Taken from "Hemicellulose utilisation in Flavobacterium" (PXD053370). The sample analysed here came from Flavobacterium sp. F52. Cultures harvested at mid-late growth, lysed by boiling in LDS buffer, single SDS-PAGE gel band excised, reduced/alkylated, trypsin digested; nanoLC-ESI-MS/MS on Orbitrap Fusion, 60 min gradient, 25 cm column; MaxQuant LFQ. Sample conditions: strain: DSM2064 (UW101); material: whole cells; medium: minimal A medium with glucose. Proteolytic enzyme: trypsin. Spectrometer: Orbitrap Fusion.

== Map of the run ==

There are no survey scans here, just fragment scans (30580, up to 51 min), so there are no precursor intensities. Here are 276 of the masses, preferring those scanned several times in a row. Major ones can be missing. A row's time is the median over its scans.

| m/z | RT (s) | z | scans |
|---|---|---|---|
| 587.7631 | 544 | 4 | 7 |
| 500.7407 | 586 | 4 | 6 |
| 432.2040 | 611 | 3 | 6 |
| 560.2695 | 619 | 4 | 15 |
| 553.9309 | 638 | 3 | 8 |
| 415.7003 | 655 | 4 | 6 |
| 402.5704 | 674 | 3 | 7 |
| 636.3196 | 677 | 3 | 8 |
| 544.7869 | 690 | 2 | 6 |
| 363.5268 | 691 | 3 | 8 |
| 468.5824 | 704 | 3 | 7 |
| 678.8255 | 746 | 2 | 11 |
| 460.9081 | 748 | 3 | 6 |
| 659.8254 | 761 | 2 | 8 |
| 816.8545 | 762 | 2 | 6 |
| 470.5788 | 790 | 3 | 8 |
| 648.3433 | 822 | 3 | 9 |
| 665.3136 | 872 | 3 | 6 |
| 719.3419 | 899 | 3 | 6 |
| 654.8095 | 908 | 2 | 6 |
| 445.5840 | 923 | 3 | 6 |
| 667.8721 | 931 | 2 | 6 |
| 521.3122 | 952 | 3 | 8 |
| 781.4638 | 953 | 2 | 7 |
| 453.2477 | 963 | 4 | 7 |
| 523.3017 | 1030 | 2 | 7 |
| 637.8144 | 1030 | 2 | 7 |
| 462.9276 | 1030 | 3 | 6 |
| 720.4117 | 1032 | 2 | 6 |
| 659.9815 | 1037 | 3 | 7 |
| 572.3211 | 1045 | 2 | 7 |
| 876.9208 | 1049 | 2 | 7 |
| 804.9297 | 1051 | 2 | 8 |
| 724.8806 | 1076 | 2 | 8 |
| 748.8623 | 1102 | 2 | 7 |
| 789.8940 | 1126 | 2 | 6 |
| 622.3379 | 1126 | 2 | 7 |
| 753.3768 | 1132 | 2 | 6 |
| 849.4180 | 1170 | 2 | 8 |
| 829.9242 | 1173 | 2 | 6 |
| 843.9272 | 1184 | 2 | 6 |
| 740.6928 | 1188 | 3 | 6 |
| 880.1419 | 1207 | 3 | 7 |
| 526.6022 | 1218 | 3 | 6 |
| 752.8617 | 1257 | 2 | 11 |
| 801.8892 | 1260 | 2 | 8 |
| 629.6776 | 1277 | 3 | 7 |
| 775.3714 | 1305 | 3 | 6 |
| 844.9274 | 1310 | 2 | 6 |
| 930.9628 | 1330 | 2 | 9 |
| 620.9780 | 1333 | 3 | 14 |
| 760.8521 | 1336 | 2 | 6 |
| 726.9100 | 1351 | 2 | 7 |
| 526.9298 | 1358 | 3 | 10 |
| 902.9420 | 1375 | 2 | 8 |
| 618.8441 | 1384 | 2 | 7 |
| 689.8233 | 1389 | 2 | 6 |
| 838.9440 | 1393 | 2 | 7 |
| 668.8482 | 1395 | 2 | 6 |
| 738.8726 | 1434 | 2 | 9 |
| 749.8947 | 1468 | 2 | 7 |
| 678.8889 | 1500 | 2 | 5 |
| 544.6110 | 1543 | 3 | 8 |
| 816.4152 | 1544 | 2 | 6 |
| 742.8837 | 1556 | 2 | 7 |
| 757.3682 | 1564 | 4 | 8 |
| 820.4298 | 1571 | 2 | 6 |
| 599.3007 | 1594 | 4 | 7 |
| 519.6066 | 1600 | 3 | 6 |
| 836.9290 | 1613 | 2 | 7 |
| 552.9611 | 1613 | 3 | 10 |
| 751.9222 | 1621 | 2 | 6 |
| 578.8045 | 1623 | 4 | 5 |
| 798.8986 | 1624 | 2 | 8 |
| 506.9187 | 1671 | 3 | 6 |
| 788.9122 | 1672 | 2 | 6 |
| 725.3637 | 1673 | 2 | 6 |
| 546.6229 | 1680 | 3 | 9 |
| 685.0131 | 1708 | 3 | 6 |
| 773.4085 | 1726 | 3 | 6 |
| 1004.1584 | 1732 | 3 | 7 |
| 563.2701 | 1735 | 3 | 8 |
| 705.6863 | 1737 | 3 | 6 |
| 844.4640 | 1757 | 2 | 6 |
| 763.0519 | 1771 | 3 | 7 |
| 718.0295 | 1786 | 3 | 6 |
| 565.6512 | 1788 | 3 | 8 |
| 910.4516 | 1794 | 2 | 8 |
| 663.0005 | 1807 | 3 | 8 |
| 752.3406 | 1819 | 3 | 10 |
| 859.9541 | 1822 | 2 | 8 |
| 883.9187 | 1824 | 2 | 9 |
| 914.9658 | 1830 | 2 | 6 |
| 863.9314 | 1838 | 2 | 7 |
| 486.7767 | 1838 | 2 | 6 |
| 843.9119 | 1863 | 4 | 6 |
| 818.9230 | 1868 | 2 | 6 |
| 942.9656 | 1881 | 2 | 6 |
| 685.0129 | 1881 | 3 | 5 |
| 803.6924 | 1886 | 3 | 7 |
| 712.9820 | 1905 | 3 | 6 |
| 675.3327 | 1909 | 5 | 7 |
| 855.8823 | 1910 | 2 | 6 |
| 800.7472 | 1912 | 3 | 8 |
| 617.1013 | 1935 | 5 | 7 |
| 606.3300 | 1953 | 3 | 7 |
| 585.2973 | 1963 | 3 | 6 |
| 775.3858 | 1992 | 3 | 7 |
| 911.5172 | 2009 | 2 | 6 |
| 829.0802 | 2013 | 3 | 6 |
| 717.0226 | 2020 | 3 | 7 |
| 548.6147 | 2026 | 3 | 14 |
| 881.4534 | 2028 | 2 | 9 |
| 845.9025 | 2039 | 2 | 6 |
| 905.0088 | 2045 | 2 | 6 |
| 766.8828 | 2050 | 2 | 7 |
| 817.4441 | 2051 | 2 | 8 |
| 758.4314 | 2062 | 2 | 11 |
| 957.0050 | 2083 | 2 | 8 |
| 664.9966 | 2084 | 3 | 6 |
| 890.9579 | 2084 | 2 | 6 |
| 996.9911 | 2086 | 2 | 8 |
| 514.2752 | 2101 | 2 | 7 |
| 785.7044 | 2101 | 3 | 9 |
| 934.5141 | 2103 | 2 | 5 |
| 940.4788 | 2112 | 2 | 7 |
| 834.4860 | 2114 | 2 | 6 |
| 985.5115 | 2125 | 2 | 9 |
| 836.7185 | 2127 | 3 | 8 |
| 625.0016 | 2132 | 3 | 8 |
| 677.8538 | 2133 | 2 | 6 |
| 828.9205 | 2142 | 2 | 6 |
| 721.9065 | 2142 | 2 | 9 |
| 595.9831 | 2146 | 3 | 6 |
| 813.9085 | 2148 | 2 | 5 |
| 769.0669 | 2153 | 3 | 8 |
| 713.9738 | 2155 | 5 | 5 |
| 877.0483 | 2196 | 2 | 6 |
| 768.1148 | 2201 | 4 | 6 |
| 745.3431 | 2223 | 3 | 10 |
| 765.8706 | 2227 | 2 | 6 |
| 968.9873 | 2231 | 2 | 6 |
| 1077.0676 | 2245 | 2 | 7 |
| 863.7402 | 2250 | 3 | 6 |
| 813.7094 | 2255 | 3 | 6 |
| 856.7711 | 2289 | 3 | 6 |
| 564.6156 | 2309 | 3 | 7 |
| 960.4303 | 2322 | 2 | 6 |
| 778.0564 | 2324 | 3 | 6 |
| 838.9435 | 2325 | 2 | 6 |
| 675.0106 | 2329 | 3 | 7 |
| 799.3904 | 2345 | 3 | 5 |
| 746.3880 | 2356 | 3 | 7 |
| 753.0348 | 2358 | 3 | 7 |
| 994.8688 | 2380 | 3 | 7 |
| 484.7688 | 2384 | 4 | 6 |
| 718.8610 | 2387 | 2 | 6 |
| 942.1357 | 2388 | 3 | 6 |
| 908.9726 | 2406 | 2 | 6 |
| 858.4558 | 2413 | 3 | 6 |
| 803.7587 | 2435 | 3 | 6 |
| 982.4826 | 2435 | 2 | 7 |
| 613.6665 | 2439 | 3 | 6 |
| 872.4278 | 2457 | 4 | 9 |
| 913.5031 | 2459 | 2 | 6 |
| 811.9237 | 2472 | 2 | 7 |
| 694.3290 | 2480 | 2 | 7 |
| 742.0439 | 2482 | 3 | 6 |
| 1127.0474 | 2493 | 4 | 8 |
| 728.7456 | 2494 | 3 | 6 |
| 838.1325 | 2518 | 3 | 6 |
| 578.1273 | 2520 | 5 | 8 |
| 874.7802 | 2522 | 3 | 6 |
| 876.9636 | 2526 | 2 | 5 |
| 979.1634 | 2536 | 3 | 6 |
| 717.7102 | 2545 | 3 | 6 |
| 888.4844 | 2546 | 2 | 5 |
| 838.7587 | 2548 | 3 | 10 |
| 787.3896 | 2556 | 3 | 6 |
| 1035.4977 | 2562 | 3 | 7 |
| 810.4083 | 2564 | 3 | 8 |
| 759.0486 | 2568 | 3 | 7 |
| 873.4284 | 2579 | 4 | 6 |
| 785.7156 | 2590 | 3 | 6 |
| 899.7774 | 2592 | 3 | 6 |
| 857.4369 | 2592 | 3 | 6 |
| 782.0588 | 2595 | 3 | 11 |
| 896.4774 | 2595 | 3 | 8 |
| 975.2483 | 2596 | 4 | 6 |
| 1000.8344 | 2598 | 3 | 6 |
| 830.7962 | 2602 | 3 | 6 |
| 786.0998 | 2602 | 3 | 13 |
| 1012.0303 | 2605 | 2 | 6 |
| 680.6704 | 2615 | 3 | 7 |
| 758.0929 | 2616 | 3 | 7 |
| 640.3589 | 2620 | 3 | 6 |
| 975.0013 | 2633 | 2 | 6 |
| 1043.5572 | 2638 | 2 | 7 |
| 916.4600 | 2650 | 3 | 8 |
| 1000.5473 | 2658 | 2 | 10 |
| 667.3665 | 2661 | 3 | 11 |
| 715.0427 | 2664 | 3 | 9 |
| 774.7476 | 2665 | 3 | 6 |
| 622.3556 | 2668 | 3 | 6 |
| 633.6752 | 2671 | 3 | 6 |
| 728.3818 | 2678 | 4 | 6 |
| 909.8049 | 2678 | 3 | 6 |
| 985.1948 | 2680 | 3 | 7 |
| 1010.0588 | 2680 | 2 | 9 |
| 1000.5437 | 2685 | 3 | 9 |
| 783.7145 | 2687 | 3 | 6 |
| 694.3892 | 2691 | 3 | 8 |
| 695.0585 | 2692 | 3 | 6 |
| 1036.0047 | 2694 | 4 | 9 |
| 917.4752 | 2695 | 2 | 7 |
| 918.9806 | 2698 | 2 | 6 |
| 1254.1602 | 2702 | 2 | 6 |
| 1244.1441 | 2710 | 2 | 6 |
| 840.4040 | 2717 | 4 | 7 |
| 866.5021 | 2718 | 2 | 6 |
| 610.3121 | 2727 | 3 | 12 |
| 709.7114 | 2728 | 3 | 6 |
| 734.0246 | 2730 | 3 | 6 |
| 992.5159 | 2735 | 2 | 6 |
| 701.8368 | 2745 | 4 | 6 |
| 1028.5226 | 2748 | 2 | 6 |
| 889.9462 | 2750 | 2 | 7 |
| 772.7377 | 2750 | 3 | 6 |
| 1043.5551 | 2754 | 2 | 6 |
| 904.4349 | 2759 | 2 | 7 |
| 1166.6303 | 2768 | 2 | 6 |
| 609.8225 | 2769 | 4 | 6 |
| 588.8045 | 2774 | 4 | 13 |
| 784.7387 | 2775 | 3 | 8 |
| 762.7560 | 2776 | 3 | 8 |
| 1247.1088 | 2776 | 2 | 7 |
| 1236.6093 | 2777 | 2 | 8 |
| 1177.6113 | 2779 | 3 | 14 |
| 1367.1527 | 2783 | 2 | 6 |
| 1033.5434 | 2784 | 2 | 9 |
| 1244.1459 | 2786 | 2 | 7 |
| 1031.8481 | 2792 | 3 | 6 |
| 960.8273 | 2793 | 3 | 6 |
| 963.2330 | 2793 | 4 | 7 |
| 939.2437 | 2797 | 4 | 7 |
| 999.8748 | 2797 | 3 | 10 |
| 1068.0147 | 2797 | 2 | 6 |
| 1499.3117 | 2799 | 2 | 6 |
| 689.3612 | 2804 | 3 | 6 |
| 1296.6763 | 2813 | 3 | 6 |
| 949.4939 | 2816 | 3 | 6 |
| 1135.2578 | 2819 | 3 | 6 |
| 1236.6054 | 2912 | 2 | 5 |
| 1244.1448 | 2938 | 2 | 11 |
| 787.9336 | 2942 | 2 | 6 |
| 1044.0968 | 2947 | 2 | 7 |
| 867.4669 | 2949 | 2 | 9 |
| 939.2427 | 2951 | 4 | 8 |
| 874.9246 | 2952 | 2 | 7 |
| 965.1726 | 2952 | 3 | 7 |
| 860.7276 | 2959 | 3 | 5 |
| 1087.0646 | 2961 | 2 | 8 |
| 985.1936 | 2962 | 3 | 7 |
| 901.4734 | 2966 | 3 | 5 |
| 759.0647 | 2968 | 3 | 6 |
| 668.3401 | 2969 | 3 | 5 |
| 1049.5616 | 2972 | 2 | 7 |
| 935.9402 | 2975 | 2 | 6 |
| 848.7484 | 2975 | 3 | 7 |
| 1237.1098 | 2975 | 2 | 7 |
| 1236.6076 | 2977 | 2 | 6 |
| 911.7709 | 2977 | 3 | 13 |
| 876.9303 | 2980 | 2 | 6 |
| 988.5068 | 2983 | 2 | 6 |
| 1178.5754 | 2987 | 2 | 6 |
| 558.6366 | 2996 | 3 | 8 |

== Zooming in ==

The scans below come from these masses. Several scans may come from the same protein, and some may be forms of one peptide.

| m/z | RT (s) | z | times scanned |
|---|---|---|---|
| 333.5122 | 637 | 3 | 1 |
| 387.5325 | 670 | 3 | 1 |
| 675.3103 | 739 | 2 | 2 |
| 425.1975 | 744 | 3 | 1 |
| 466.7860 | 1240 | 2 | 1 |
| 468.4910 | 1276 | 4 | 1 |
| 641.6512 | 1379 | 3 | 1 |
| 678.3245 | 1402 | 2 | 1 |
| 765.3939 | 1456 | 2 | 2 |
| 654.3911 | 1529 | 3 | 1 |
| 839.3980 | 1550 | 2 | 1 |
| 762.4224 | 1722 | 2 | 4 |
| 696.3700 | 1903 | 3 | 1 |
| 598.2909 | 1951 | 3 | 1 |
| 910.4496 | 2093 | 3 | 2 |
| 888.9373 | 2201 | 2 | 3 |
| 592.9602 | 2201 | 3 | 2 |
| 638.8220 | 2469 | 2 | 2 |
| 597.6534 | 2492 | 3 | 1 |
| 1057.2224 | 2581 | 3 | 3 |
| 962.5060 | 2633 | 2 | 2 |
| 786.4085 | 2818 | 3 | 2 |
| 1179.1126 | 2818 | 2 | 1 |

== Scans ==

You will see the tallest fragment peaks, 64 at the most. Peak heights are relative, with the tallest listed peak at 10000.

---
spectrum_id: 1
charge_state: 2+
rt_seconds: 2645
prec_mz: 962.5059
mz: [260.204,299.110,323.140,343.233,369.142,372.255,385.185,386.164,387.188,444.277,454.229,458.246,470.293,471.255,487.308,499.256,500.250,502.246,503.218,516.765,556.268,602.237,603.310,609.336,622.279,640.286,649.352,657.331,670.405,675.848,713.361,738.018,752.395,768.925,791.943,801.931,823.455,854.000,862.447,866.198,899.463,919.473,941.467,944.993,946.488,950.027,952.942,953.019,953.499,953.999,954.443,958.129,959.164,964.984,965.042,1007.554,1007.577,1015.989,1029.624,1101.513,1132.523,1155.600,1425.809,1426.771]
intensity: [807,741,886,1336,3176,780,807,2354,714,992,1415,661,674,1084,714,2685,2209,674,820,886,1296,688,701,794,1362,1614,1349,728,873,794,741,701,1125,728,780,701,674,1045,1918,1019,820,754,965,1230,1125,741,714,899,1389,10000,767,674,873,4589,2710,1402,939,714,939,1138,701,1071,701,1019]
Ion assignments: no assignments
Peptide candidates: not identified

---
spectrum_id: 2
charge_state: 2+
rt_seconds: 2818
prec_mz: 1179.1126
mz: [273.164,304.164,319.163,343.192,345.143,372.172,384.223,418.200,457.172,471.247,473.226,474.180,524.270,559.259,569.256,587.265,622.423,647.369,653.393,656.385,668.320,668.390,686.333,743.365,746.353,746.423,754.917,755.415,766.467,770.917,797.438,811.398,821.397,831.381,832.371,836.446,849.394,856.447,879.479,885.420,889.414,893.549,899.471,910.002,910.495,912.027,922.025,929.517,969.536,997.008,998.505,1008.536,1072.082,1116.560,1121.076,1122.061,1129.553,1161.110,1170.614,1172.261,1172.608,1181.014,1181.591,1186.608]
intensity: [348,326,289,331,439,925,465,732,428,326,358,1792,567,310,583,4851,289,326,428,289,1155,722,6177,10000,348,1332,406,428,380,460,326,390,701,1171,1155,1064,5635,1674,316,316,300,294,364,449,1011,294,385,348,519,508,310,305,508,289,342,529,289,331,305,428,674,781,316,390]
Ion assignments:
- 418.200: y3 +DQR
- 743.365: y6 +PDL
- 856.447: y7 +I
- 969.536: y8 +I
- 754.917: y13++
- 836.446: y14++ +Y
- 474.180: b4
- 587.265: b5 +L
- 686.333: b6 +V
- 849.394: b7 +Y
- 1172.608: b10 +PLL
- 569.256: b5-H2O
- 668.320: b6-H2O
- 831.381: b7-H2O
- 832.371: b7-NH3
- 821.397: a7
- 372.172: int. EEL
- 473.226: int. TEEL
- 755.415: y13++ isotope
Peptide candidates:
- NTEELVYPLLSEIIPDLDQR (confidence 99%)

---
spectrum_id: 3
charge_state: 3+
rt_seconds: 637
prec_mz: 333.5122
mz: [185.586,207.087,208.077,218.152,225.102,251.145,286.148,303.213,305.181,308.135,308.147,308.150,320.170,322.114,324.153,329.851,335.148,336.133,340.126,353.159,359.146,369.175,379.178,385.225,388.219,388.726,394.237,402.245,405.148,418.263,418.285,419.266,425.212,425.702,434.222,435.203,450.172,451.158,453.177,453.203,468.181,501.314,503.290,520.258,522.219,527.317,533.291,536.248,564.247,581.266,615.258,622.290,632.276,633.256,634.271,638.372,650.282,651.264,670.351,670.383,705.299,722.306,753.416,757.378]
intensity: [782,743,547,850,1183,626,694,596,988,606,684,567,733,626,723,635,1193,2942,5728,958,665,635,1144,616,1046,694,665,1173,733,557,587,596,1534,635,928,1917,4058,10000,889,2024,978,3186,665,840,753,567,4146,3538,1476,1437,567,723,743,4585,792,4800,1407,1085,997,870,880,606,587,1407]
Ion assignments:
- 218.152: y2 +AK
- 305.181: y3 +S
- 418.263: y4 +I
- 533.291: y5 +D
- 670.351: y6 +H
- 757.378: y7 +S
- 581.266: b5
- 434.222: y8-H2O++
- 564.247: b5-NH3
Peptide candidates:
- IQSHDISAK (confidence 90%)
Source protein: Translation initiation factor IF-2 (infB, A0A444VUC0, Flavobacterium anhuiense)

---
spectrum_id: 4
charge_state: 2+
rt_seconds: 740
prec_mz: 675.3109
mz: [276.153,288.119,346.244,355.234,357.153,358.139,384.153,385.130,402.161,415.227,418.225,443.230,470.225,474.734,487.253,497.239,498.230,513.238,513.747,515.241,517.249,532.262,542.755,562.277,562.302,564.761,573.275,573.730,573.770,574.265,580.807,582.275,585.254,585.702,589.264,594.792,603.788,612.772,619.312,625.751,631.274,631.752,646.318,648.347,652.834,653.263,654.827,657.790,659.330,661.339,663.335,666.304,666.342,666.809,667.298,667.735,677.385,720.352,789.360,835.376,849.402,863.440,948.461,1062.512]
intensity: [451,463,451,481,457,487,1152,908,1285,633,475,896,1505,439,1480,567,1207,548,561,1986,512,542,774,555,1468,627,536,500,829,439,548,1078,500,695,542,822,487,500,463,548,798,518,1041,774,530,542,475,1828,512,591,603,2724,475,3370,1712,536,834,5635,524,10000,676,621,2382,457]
Ion assignments:
- 276.153: y2 +EK
- 562.277: y5 +TNA
- 663.335: y6 +T
- 720.352: y7 +G
- 835.376: y8 +D
- 948.461: y9 +I
- 474.734: y9++
- 1062.512: y10 +N
- 582.275: y11++ +T
- 288.119: b3 +GET
- 402.161: b4 +N
- 515.241: b5 +I
- 443.230: y4-H2O
- 573.275: y11-H2O++
- 573.770: y11-NH3++
- 384.153: b4-H2O
- 385.130: b4-NH3
- 497.239: b5-H2O
- 487.253: a5
- 666.304: p-H2O++
- 666.809: p-NH3++
Peptide candidates:
- GETNIDGTTNAEK (confidence 99%)

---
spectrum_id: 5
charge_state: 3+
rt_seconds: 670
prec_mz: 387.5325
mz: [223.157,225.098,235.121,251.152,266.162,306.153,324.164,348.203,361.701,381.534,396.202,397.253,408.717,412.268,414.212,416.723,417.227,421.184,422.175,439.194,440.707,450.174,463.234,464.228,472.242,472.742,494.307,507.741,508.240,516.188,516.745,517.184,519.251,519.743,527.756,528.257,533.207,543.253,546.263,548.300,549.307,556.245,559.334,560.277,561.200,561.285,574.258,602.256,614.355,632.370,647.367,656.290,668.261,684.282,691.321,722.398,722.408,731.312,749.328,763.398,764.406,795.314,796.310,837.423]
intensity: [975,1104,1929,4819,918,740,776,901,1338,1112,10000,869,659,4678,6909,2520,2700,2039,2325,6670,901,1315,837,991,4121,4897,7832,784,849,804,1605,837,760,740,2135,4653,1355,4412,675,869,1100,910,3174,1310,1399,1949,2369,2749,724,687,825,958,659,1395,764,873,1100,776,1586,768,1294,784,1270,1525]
Ion assignments:
- 412.268: y3 +HKK
- 559.334: y4 +F
- 722.398: y5 +Y
- 361.701: y5++
- 837.423: y6 +D
- 225.098: b2 +HS
- 324.164: b3 +V
- 439.194: b4 +D
- 602.256: b5 +Y
- 749.328: b6 +F
- 507.741: b8++ +HK
- 306.153: b3-H2O
- 421.184: b4-H2O
- 731.312: b6-H2O
- 574.258: a5
- 381.534: p-H2O+++
- 508.240: b8++ isotope
Peptide candidates:
- HSVDYFHKK (confidence 99%)
Source protein: succinate dehydrogenase (NU08_1659, A0A444W0D3, Flavobacterium anhuiense)

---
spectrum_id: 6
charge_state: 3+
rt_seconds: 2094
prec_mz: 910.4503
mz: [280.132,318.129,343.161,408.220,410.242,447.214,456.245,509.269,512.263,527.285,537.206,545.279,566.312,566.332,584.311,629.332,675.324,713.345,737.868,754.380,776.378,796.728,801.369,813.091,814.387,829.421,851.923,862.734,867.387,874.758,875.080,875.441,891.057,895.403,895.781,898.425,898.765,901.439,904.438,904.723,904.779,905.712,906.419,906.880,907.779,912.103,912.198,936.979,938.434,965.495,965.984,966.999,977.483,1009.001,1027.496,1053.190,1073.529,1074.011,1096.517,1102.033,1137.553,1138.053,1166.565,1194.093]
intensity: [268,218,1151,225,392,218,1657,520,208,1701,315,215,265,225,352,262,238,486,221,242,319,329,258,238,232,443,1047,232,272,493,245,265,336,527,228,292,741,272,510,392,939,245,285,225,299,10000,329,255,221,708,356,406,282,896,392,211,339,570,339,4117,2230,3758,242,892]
Ion assignments:
- 447.214: y4
- 675.324: y6 +LD
- 776.378: y7 +T
- 875.441: y8 +V
- 1166.565: y11 +AYG
- 851.923: y16++
- 936.979: y18++ +GI
- 965.495: y19++ +G
- 1009.001: y20++ +S
- 1073.529: y21++ +E
- 1102.033: y22++ +G
- 1137.553: y23++ +A
- 1194.093: y24++ +I
- 829.421: y25+++ +V
- 343.161: b3 +ENV
- 456.245: b4 +I
- 527.285: b5 +A
- 584.311: b6 +G
- 713.345: b7 +E
- 1027.496: b11
- 977.483: b20++
- 509.269: b5-H2O
- 904.438: p-H2O+++
- 904.779: p-NH3+++
- 1138.053: y23++ isotope
Peptide candidates:
- ENVIAGESGGITQHIGAYGVTLDN[+0.9840]GQK (confidence 95%)
Source protein: Translation initiation factor IF-2 (infB, A0A444VUC0, Flavobacterium anhuiense)

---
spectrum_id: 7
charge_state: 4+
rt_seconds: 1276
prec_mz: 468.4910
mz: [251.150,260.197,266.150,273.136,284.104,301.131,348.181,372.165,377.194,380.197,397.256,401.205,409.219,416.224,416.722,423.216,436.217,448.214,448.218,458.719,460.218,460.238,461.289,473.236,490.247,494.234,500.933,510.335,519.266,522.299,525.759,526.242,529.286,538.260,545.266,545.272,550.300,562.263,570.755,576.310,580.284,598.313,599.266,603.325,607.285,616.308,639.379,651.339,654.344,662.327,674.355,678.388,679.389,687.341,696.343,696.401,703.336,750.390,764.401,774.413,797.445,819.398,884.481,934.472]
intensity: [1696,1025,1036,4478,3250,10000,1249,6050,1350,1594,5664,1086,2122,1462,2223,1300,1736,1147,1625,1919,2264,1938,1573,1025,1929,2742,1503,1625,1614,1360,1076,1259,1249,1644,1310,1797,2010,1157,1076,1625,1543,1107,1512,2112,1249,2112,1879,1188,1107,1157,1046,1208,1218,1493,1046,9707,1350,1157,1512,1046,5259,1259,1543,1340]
Ion assignments:
- 260.197: y2 +LK
- 397.256: y3 +H
- 510.335: y4 +I
- 639.379: y5 +E
- 696.401: y6 +G
- 797.445: y7 +T
- 884.481: y8 +S
- 750.390: y14++
- 301.131: b2 +YH
- 372.165: b3 +A
- 526.242: b5 +PG
- 654.344: b6 +K
- 401.205: b7++ +F
- 458.719: b8++ +D
- 494.234: b9++ +A
- 678.388: y6-H2O
- 679.389: y6-NH3
- 273.136: a2
- 251.150: int. IH
- 448.218: int. GKFD
- 545.272: int. PGKFD
- 616.308: int. PGKFDA
Peptide candidates:
- YHAPGKFDASTGEIHLK (confidence 99%)
Source protein: 1-deoxy-D-xylulose-5-phosphate synthase (dxs, A0ABY0L632, Flavobacterium anhuiense)

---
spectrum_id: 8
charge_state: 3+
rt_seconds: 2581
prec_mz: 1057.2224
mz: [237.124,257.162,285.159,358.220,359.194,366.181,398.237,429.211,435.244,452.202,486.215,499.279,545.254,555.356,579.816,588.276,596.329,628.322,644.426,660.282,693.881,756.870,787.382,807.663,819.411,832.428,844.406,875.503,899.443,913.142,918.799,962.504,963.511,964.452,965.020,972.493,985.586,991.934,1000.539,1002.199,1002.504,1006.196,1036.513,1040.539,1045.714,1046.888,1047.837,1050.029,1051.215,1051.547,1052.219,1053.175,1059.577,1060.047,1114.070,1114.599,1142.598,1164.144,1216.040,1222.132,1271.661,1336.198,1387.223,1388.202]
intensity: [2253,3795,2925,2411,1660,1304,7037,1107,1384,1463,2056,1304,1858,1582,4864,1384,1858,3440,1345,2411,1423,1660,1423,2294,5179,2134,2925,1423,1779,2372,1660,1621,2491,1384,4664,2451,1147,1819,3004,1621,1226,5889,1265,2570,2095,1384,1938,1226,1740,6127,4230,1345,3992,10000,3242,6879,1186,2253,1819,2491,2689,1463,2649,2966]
Ion assignments:
- 579.816: y11++
- 965.020: y19++
- 1000.539: y20++ +A
- 1271.661: y25++
- 1336.198: y26++ +E
- 285.159: b4
- 398.237: b5 +I
- 499.279: b6 +T
- 628.322: b7 +E
- 844.406: b9 +TD
- 257.162: a4
- 1051.215: p-H2O+++
- 1051.547: p-NH3+++
Peptide candidates:
- GVGAITETDVNLASASDAIIIGFNVRPAGNAR (confidence 90%)
Source protein: Translation initiation factor IF-2 (infB, A0A444VUC0, Flavobacterium anhuiense)

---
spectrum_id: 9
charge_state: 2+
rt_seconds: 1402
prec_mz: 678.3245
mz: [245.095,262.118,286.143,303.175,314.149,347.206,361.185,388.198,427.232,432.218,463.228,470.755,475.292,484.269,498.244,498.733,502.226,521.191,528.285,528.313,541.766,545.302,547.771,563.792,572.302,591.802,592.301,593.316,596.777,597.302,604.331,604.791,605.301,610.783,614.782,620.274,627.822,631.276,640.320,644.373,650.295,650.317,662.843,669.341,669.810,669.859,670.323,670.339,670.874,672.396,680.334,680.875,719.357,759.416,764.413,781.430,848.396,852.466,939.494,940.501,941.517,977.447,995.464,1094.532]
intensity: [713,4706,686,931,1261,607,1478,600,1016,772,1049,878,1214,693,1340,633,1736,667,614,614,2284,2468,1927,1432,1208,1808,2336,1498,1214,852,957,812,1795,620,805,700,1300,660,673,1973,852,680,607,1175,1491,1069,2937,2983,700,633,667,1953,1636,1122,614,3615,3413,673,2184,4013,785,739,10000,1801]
Ion assignments:
- 475.292: y4
- 604.331: y5 +E
- 719.357: y6 +D
- 848.396: y7 +E
- 995.464: y8 +F
- 498.244: y8++
- 1094.532: y9 +V
- 547.771: y9++
- 604.791: y10++ +N
- 262.118: b2 +FN
- 361.185: b3 +V
- 977.447: y8-H2O
- 245.095: b2-NH3
- 620.274: b5-NH3
- 669.810: p-NH3++
Peptide candidates:
- FNVFEDEKEAK (confidence 99%)
Source protein: Translation initiation factor IF-2 (infB, A0A444VUC0, Flavobacterium anhuiense)

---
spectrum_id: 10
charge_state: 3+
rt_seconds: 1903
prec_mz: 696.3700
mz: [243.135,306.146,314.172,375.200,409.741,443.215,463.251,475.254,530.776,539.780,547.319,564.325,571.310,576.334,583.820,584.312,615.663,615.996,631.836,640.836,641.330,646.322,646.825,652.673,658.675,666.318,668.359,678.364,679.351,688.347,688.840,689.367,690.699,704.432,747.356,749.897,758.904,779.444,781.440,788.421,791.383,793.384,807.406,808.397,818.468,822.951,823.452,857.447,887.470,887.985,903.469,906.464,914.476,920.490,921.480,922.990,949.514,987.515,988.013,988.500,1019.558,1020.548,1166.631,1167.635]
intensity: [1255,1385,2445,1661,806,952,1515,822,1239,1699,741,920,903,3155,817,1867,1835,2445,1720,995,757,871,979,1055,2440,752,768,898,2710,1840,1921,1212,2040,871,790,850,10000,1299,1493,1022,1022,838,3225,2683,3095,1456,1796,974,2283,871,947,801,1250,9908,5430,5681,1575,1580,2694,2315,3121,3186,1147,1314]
Ion assignments:
- 463.251: y5
- 576.334: y6 +L
- 704.432: y7 +K
- 818.468: y8 +N
- 409.741: y8++
- 949.514: y9 +M
- 475.254: y9++
- 539.780: y10++ +E
- 758.904: y14++
- 822.951: y15++ +K
- 887.470: y16++ +E
- 922.990: y17++ +A
- 615.663: y17+++
- 987.515: y18++ +E
- 658.675: y18+++
- 243.135: b2 +LE
- 314.172: b3 +A
- 443.215: b4 +E
- 571.310: b5 +K
- 668.359: b6 +P
- 781.440: b7 +I
- 530.776: y10-H2O++
- 749.897: y14-H2O++
- 914.476: y17-NH3++
- 690.699: p-NH3+++
- 615.996: y17+++ isotope
- 823.452: y15++ isotope
- 988.013: y18++ isotope
Peptide candidates:
- LEAEKPIIDEMNKLGTSAK (confidence 99%)
Source protein: Tetratricopeptide repeat-containing protein (SAMN02927916_1345, A0ABY0LH87, Flavobacterium anhuiense)

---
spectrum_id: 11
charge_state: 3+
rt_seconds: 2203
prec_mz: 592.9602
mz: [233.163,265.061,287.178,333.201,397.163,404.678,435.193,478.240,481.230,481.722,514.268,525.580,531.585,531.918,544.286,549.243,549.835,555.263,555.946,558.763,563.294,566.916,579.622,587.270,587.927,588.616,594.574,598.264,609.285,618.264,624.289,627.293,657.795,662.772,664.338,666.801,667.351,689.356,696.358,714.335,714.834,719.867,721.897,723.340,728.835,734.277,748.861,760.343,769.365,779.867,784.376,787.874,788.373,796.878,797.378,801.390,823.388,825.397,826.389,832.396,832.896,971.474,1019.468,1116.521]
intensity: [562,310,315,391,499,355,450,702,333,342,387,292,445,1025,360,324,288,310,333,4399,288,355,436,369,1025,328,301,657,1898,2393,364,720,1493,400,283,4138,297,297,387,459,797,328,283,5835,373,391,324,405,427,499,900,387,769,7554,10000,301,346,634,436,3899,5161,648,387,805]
Ion assignments:
- 478.240: y4
- 696.358: y6 +AF
- 825.397: y7 +E
- 481.722: y8++ +H
- 1019.468: y9 +G
- 1116.521: y10 +P
- 558.763: y10++
- 609.285: y11++ +T
- 666.801: y12++ +D
- 723.340: y13++ +L
- 796.878: y14++ +F
- 531.585: y14+++
- 832.396: y15++ +A
- 555.263: y15+++
- 657.795: y12-H2O++
- 714.335: y13-H2O++
- 714.834: y13-NH3++
- 787.874: y14-H2O++
- 788.373: y14-NH3++
- 823.388: y15-H2O++
- 797.378: y14++ isotope
- 832.896: y15++ isotope
Peptide candidates:
- IAFLDTPGHEAFTAMR (confidence 99%)
Source protein: Translation initiation factor IF-2 (infB, A0A444VUC0, Flavobacterium anhuiense)

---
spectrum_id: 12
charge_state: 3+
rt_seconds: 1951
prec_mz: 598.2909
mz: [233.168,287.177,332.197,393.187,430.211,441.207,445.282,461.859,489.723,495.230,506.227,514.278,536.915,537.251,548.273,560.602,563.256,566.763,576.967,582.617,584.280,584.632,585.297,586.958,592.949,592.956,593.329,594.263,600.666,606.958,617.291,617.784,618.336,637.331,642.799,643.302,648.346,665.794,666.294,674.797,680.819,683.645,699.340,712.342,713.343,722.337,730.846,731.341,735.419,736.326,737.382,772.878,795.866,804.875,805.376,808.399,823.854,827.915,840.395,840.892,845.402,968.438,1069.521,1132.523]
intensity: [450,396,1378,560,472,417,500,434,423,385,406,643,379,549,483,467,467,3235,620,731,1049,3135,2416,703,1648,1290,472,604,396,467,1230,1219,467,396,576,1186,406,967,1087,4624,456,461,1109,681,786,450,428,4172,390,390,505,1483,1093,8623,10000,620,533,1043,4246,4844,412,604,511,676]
Against scan 11, the neutral mass is about 15.99 Da heavier. Moved by the same mass, divided by the ion's charge: scan 11's y6 to 712.342, y8++ to 489.723, y10 to 1132.523, y10++ to 566.763, y11++ to 617.291.
Ion assignments:
- 393.187: y3 +AM[+15.9949]R
- 712.342: y6 +AFT
- 489.723: y8++ +HE
- 1132.523: y10 +PG
- 566.763: y10++
- 617.291: y11++ +T
- 674.797: y12++ +D
- 731.341: y13++ +L
- 804.875: y14++ +F
- 536.915: y14+++
- 840.395: y15++ +A
- 560.602: y15+++
- 332.197: b3 +IAF
- 445.282: b4 +L
- 648.346: y6-CH4SO
- 642.799: y12-CH4SO++
- 665.794: y12-H2O++
- 666.294: y12-NH3++
- 699.340: y13-CH4SO++
- 722.337: y13-H2O++
- 772.878: y14-CH4SO++
- 795.866: y14-H2O++
- 808.399: y15-CH4SO++
- 537.251: y14+++ isotope
- 805.376: y14++ isotope
- 840.892: y15++ isotope
Peptide candidates:
- IAFLDTPGHEAFTAM[+15.9949]R (confidence 99%)
Source protein: Translation initiation factor IF-2 (infB, A0A444VUC0, Flavobacterium anhuiense)

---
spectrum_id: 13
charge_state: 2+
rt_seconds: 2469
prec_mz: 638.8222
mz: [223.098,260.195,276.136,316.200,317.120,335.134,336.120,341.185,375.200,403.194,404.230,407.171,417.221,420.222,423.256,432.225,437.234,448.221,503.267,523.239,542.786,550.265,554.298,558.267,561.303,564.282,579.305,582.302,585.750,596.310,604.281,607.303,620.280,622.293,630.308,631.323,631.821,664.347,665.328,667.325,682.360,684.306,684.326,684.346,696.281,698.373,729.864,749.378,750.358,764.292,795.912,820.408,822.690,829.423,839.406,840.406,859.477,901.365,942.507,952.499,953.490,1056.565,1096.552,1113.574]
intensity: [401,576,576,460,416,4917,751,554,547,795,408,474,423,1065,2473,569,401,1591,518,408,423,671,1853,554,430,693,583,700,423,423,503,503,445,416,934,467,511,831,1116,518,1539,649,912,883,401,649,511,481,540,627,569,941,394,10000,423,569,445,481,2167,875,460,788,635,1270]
Ion assignments:
- 260.195: y2 +LK
- 423.256: y3 +Y
- 554.298: y4 +M
- 682.360: y5 +Q
- 829.423: y6 +F
- 942.507: y7 +L
- 1056.565: y8 +N
- 1113.574: y9 +G
- 335.134: b3 +YGN
- 448.221: b4 +L
- 665.328: y5-NH3
- 1096.552: y9-NH3
- 317.120: b3-H2O
- 420.222: a4
- 630.308: p-NH3++
- 276.136: int. FQ
- 375.200: int. NLF
- 407.171: int. FQM
- 432.225: int. GNLF
Peptide candidates:
- YGNLFQMYLK (confidence 99%)
Source protein: succinate dehydrogenase (NU08_1659, A0A444W0D3, Flavobacterium anhuiense)

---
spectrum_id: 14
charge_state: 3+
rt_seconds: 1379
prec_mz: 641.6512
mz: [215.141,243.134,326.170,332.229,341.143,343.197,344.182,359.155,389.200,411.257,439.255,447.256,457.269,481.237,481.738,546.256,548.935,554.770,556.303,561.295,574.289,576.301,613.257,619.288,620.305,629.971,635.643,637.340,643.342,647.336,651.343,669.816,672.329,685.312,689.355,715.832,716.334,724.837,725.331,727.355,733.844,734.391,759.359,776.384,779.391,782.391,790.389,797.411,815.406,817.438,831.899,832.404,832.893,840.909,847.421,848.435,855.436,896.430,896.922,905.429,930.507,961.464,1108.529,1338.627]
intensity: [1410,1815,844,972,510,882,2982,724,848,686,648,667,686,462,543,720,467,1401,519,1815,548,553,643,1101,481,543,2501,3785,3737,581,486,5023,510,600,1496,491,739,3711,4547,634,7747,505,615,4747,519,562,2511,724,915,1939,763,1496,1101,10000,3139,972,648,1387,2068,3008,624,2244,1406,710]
Ion assignments:
- 332.229: y3 +GKK
- 447.256: y4 +D
- 561.295: y5 +N
- 689.355: y6 +Q
- 776.384: y7 +S
- 847.421: y8 +A
- 961.464: y9 +N
- 481.237: y9++
- 1108.529: y10 +F
- 554.770: y10++
- 619.288: y11++ +E
- 1338.627: y12 +T
- 669.816: y12++
- 733.844: y13++ +Q
- 790.389: y14++ +I
- 840.909: y15++ +T
- 905.429: y16++ +E
- 243.134: b2 +LE
- 344.182: b3 +T
- 457.269: b4 +I
- 815.406: b7 +QTE
- 672.329: y6-NH3
- 759.359: y7-NH3
- 546.256: y10-NH3++
- 724.837: y13-H2O++
- 725.331: y13-NH3++
- 831.899: y15-H2O++
- 832.404: y15-NH3++
- 896.430: y16-H2O++
- 896.922: y16-NH3++
- 326.170: b3-H2O
- 439.255: b4-H2O
- 797.411: b7-H2O
- 215.141: a2
- 635.643: p-H2O+++
- 341.143: int. QTE-H2O
- 343.197: int. TIQ
- 359.155: int. QTE
- 481.738: y9++ isotope
Peptide candidates:
- LETIQTEFNASQNDGKK (confidence 99%)

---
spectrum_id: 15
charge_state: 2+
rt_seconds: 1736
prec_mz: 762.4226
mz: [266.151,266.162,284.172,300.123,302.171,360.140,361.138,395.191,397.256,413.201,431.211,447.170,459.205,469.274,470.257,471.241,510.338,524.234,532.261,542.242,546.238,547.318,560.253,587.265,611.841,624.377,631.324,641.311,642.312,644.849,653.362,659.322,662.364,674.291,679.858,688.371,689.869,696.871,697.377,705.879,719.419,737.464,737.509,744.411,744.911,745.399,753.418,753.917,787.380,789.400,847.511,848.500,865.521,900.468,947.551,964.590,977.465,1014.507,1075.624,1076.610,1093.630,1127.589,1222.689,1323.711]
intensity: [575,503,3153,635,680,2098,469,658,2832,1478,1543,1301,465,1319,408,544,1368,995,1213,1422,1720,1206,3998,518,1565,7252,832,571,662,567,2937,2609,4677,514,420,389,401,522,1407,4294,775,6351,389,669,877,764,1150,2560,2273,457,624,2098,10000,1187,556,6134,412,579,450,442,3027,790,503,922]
Ion assignments:
- 284.172: y2 +HK
- 397.256: y3 +I
- 510.338: y4 +I
- 624.377: y5 +N
- 737.464: y6 +I
- 865.521: y7 +Q
- 964.590: y8 +V
- 1093.630: y9 +E
- 547.318: y9++
- 611.841: y10++ +E
- 1323.711: y11 +T
- 662.364: y11++
- 705.879: y12++ +S
- 302.171: b3 +LST
- 431.211: b4 +E
- 560.253: b5 +E
- 659.322: b6 +V
- 787.380: b7 +Q
- 900.468: b8 +I
- 1014.507: b9 +N
- 1127.589: b10 +I
- 266.162: y2-H2O
- 848.500: y7-NH3
- 1075.624: y9-H2O
- 1076.610: y9-NH3
- 653.362: y11-H2O++
- 696.871: y12-H2O++
- 413.201: b4-H2O
- 542.242: b5-H2O
- 641.311: b6-H2O
- 532.261: a5
- 631.324: a6
- 753.418: p-H2O++
- 360.140: int. TEE
- 447.170: int. STEE
- 459.205: int. TEEV
- 469.274: int. QINI
- 470.257: int. EVQI
Peptide candidates:
- LSTEEVQINIIHK (confidence 99%)
Source protein: Translation initiation factor IF-2 (infB, A0A444VUC0, Flavobacterium anhuiense)

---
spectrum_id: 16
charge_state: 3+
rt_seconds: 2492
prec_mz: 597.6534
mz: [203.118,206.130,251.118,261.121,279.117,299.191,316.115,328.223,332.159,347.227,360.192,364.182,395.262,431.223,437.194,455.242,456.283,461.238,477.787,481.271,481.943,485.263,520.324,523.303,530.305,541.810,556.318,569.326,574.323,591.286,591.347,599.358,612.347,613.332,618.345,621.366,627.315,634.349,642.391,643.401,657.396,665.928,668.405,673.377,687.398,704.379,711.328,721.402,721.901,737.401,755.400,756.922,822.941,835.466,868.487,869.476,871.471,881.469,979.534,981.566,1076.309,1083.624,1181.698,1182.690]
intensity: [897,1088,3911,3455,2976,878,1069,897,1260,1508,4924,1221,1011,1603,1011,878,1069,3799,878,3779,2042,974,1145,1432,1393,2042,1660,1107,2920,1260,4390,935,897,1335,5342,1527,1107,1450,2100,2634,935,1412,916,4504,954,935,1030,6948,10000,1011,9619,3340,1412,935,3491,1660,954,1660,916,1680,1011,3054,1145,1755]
Ion assignments:
- 347.227: y3 +SLK
- 618.345: y6 +GVD
- 755.400: y7 +H
- 868.487: y8 +I
- 981.566: y9 +L
- 541.810: y10++ +T
- 1181.698: y11 +V
- 591.347: y11++
- 721.402: y13++ +PY
- 481.271: y13+++
- 756.922: y14++ +A
- 279.117: b2 +FM
- 822.941: b15++
- 737.401: y7-H2O
- 251.118: a2
- 328.223: int. TLI
- 332.159: int. APY
- 360.192: int. PYV
- 461.238: int. PYVT
- 574.323: int. PYVTL
- 721.901: y13++ isotope
Peptide candidates:
- FMAPYVTLIHGVDSLK (confidence 99%)
Source protein: Pyridoxal phosphate homeostasis protein (NU08_4476, A0A444VSM6, Flavobacterium anhuiense)

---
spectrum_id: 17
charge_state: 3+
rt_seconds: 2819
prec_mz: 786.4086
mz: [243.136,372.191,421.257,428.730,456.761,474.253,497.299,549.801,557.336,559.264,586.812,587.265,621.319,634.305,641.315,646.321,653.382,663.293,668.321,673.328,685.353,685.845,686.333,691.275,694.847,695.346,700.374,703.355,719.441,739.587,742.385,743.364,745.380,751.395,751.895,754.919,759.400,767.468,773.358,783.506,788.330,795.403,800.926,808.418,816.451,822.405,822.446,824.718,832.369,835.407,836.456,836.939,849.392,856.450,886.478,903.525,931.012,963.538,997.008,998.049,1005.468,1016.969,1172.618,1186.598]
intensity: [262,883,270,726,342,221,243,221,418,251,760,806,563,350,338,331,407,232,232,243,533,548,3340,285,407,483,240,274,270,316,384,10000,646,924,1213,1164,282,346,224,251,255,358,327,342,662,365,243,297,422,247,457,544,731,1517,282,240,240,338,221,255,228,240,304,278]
Same neutral mass as scan 2, at another charge and at about the same time. Shared peaks include scan 2's b5, b6, b7, b10, y6, y7, y13++ and y14++.
Ion assignments:
- 646.321: y5
- 743.364: y6 +P
- 372.191: y6++
- 856.450: y7 +I
- 428.730: y7++
- 549.801: y9++ +EI
- 754.919: y13++
- 836.456: y14++ +Y
- 587.265: b5
- 686.333: b6 +V
- 849.392: b7 +Y
- 1172.618: b10 +PLL
- 998.049: y17-H2O++
- 668.321: b6-H2O
- 832.369: b7-NH3
- 243.136: int. EL
- 653.382: int. PLLSEI
Peptide candidates:
- NTEELVYPLLSEIIPDLDQR (confidence 90%)

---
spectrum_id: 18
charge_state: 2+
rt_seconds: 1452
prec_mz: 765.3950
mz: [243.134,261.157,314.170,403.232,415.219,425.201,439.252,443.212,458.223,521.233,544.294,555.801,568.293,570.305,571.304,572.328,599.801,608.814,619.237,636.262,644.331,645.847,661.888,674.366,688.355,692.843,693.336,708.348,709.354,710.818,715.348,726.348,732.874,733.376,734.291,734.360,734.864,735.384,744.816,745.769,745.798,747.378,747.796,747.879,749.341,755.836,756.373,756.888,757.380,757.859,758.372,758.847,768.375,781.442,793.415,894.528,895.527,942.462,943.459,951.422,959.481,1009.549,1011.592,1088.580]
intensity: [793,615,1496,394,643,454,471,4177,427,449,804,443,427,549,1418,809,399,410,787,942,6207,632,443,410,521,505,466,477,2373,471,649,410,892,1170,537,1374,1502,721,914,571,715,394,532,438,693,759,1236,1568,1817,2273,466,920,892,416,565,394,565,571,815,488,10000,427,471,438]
Compared with scan 10, the neutral mass is about 557.31 Da lighter. Recurring here: that scan's b2, b3, b4, b5 and b7. Shifted by that mass, divided by the ion's charge: that scan's y8 to 261.157 (y2 here), y15++ to 544.294 (y9++ here), y16++ to 608.814 (y10++ here), y17++ to 644.331 (y11++ here).
Ion assignments:
- 261.157: y2 +NK
- 521.233: y4 +EM
- 636.262: y5 +D
- 749.341: y6 +I
- 959.481: y8 +PI
- 544.294: y9++ +K
- 608.814: y10++ +E
- 644.331: y11++ +A
- 243.134: b2 +LE
- 314.170: b3 +A
- 443.212: b4 +E
- 571.304: b5 +K
- 781.442: b7 +PI
- 894.528: b8 +I
- 1009.549: b9 +D
- 619.237: y5-NH3
- 942.462: y8-NH3
- 599.801: y10-H2O++
- 425.201: b4-H2O
- 439.252: b8-NH3++
- 415.219: a4
- 756.888: p-NH3++
- 458.223: int. EAEK
- 568.293: int. PIIDE
Peptide candidates:
- LEAEKPIIDEMNK (confidence 99%)
Source protein: Tetratricopeptide repeat-containing protein (SAMN02927916_1345, A0ABY0LH87, Flavobacterium anhuiense)

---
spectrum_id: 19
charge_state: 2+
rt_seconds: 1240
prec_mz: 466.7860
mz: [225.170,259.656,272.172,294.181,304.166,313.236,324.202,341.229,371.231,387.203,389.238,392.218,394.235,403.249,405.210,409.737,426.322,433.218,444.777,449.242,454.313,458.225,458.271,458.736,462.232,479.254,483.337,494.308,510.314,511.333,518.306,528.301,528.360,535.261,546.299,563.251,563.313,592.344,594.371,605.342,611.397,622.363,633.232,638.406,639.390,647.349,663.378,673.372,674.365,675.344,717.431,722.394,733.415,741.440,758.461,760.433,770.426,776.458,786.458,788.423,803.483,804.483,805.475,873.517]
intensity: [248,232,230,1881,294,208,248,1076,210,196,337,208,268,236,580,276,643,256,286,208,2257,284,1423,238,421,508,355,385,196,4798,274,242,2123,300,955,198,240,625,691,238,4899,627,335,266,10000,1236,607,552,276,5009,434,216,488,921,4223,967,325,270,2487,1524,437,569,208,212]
Ion assignments:
- 294.181: y2 +FK
- 479.254: y4 +GQ
- 592.344: y5 +L
- 663.378: y6 +A
- 776.458: y7 +I
- 341.229: b3 +RIA
- 454.313: b4 +L
- 511.333: b5 +G
- 639.390: b6 +Q
- 786.458: b7 +F
- 405.210: y3-NH3
- 462.232: y4-NH3
- 324.202: b3-NH3
- 494.308: b5-NH3
- 622.363: b6-NH3
- 313.236: a3
- 483.337: a5
- 611.397: a6
- 758.461: a7
- 458.271: p-NH3++
Peptide candidates:
- RIALGQFK (confidence 99%)
Source protein: Translation initiation factor IF-2 (infB, A0A444VUC0, Flavobacterium anhuiense)

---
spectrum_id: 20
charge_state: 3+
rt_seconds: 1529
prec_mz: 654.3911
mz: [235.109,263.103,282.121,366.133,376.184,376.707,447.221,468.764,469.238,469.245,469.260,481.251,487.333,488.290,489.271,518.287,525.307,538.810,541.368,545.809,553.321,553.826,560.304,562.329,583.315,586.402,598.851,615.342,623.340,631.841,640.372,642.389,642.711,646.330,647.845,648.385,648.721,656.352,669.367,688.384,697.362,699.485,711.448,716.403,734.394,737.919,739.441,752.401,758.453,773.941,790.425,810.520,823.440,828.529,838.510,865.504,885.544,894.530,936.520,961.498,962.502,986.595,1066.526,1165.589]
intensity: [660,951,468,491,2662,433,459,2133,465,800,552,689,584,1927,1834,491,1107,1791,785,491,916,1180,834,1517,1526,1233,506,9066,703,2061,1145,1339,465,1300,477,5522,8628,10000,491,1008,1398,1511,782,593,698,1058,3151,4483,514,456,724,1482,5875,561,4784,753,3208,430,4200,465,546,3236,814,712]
Ion assignments:
- 487.333: y4
- 586.402: y5 +V
- 699.485: y6 +L
- 828.529: y7 +E
- 885.544: y8 +G
- 986.595: y9 +T
- 562.329: y10++ +H
- 640.372: b6
- 739.441: b7 +V
- 838.510: b8 +V
- 488.290: b9++ +H
- 538.810: b10++ +T
- 631.841: b12++ +GE
- 688.384: b13++ +L
- 737.919: b14++ +V
- 810.520: y7-H2O
- 553.321: y10-H2O++
- 711.448: a7
- 648.385: p-H2O+++
- 648.721: p-NH3+++
- 553.826: y10-H2O++ isotope
Peptide candidates:
- VIRDGVVVHTGELVALKR (confidence 99%)
Source protein: Translation initiation factor IF-2 (infB, A0A444VUC0, Flavobacterium anhuiense)

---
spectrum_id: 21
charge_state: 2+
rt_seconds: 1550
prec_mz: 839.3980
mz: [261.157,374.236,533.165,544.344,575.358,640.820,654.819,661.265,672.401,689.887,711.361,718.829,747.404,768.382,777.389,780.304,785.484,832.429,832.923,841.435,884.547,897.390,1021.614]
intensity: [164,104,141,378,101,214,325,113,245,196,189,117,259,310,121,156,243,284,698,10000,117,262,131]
Ion assignments:
- 718.829: y11++
Peptide candidates:
- IQEMTEKWEQMPK (confidence 60%)
Source protein: Pyridoxal phosphate homeostasis protein (NU08_4476, A0A444VSM6, Flavobacterium anhuiense), if the peptide is right

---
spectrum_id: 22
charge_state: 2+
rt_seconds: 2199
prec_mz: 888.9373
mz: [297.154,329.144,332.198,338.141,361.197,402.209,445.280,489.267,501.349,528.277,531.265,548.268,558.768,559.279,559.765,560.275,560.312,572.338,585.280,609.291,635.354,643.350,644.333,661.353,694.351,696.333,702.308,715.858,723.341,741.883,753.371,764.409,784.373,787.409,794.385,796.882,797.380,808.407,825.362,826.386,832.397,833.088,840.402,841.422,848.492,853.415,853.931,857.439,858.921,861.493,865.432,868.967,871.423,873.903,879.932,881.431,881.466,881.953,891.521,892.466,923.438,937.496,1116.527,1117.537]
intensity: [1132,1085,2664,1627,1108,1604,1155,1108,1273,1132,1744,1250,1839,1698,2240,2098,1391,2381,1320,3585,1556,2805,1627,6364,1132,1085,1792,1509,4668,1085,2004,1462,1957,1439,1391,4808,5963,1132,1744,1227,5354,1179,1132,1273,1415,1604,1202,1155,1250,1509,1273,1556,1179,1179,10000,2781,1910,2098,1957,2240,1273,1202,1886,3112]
Same neutral mass as scan 11, in a different charge state and at about the same time. The peaks in common include scan 11's y10, y10++, y11++, y13++, y14++ and y15++.
Ion assignments:
- 1116.527: y10
- 558.768: y10++
- 609.291: y11++ +T
- 723.341: y13++ +LD
- 796.882: y14++ +F
- 832.397: y15++ +A
- 332.198: b3 +IAF
- 445.280: b4 +L
- 560.312: b5 +D
- 661.353: b6 +T
- 643.350: b6-H2O
- 879.932: p-H2O++
- 797.380: y14++ isotope
Peptide candidates:
- IAFLDTPGHEAFTAMR (confidence 90%)
Source protein: Translation initiation factor IF-2 (infB, A0A444VUC0, Flavobacterium anhuiense)

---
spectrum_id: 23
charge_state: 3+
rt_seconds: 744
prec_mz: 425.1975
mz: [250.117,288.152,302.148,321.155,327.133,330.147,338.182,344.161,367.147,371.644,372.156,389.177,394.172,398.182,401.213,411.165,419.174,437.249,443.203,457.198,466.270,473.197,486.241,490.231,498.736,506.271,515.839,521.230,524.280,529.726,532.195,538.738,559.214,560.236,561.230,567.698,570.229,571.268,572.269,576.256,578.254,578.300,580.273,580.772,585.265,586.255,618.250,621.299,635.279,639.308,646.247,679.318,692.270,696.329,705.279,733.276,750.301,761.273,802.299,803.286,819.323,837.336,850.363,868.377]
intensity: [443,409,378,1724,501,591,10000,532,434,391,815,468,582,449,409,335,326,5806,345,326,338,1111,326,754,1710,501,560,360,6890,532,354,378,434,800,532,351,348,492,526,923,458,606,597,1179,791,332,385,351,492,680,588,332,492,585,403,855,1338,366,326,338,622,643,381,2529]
Ion assignments:
- 338.182: y2 +YR
- 437.249: y3 +V
- 524.280: y4 +S
- 639.308: y5 +D
- 696.329: y6 +G
- 868.377: y8 +GD
- 498.736: y9++ +K
- 580.273: y10++ +Y
- 578.254: b5
- 635.279: b6 +G
- 750.301: b7 +D
- 837.336: b8 +S
- 419.174: b8++
- 321.155: y2-NH3
- 506.271: y4-H2O
- 621.299: y5-H2O
- 850.363: y8-H2O
- 490.231: y9-NH3++
- 571.268: y10-H2O++
- 389.177: b3-NH3
- 561.230: b5-NH3
- 618.250: b6-NH3
- 733.276: b7-NH3
- 367.147: b7-NH3++
- 819.323: b8-H2O
- 250.117: a2
Peptide candidates:
- NYKGDGDSVYR (confidence 99%)
Source protein: succinate dehydrogenase (NU08_1659, A0A444W0D3, Flavobacterium anhuiense)

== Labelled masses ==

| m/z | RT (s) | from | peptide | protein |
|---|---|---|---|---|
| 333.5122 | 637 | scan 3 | IQSHDISAK | infB |
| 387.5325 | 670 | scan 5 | HSVDYFHKK | succinate dehydrogenase (A0A444W0D3) |
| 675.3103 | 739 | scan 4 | GETNIDGTTNAEK | - |
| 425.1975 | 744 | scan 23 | NYKGDGDSVYR | succinate dehydrogenase (A0A444W0D3) |
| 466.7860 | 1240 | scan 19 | RIALGQFK | infB |
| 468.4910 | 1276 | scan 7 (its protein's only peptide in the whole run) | YHAPGKFDASTGEIHLK | dxs (rests on one peptide) |
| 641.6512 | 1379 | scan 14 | LETIQTEFNASQNDGKK | - |
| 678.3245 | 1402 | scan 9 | FNVFEDEKEAK | infB |
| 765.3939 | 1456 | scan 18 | LEAEKPIIDEMNK | Tetratricopeptide repeat-containing protein (A0ABY0LH87) |
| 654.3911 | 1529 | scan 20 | VIRDGVVVHTGELVALKR | infB |
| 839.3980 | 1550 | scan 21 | IQEMTEKWEQMPK (uncertain) | Pyridoxal phosphate homeostasis protein (A0A444VSM6), if the peptide is right |
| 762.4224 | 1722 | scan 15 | LSTEEVQINIIHK | infB |
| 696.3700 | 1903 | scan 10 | LEAEKPIIDEMNKLGTSAK | Tetratricopeptide repeat-containing protein (A0ABY0LH87) |
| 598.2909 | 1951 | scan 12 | IAFLDTPGHEAFTAM[+15.9949]R | infB |
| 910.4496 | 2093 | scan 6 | ENVIAGESGGITQHIGAYGVTLDN[+0.9840]GQK | infB |
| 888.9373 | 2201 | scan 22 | IAFLDTPGHEAFTAMR | infB |
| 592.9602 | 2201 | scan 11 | IAFLDTPGHEAFTAMR | infB |
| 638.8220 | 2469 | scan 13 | YGNLFQMYLK | succinate dehydrogenase (A0A444W0D3) |
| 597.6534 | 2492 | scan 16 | FMAPYVTLIHGVDSLK | Pyridoxal phosphate homeostasis protein (A0A444VSM6) |
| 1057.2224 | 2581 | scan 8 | GVGAITETDVNLASASDAIIIGFNVRPAGNAR | infB |
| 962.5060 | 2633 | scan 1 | unlabelled | - |
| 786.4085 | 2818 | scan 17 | NTEELVYPLLSEIIPDLDQR | - |
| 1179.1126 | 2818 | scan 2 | NTEELVYPLLSEIIPDLDQR | - |

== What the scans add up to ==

- Scans 3, 6, 8, 9, 11, 12, 15, 19, 20 and 22: 8 peptides of Translation initiation factor IF-2 (infB, A0A444VUC0, Flavobacterium anhuiense). These scans cover residues 481-523, 596-604, 709-719, 748-755, 779-823 and 898-915 of its 958 residues.
- Scans 5, 13 and 23: 3 peptides of succinate dehydrogenase (NU08_1659, A0A444W0D3, Flavobacterium anhuiense). These scans cover residues 85-95, 402-411 and 525-533 of its 666 residues.
- Scans 10 and 18: 2 peptides of Tetratricopeptide repeat-containing protein (SAMN02927916_1345, A0ABY0LH87, Flavobacterium anhuiense). These scans cover residues 344-362 of its 422 residues.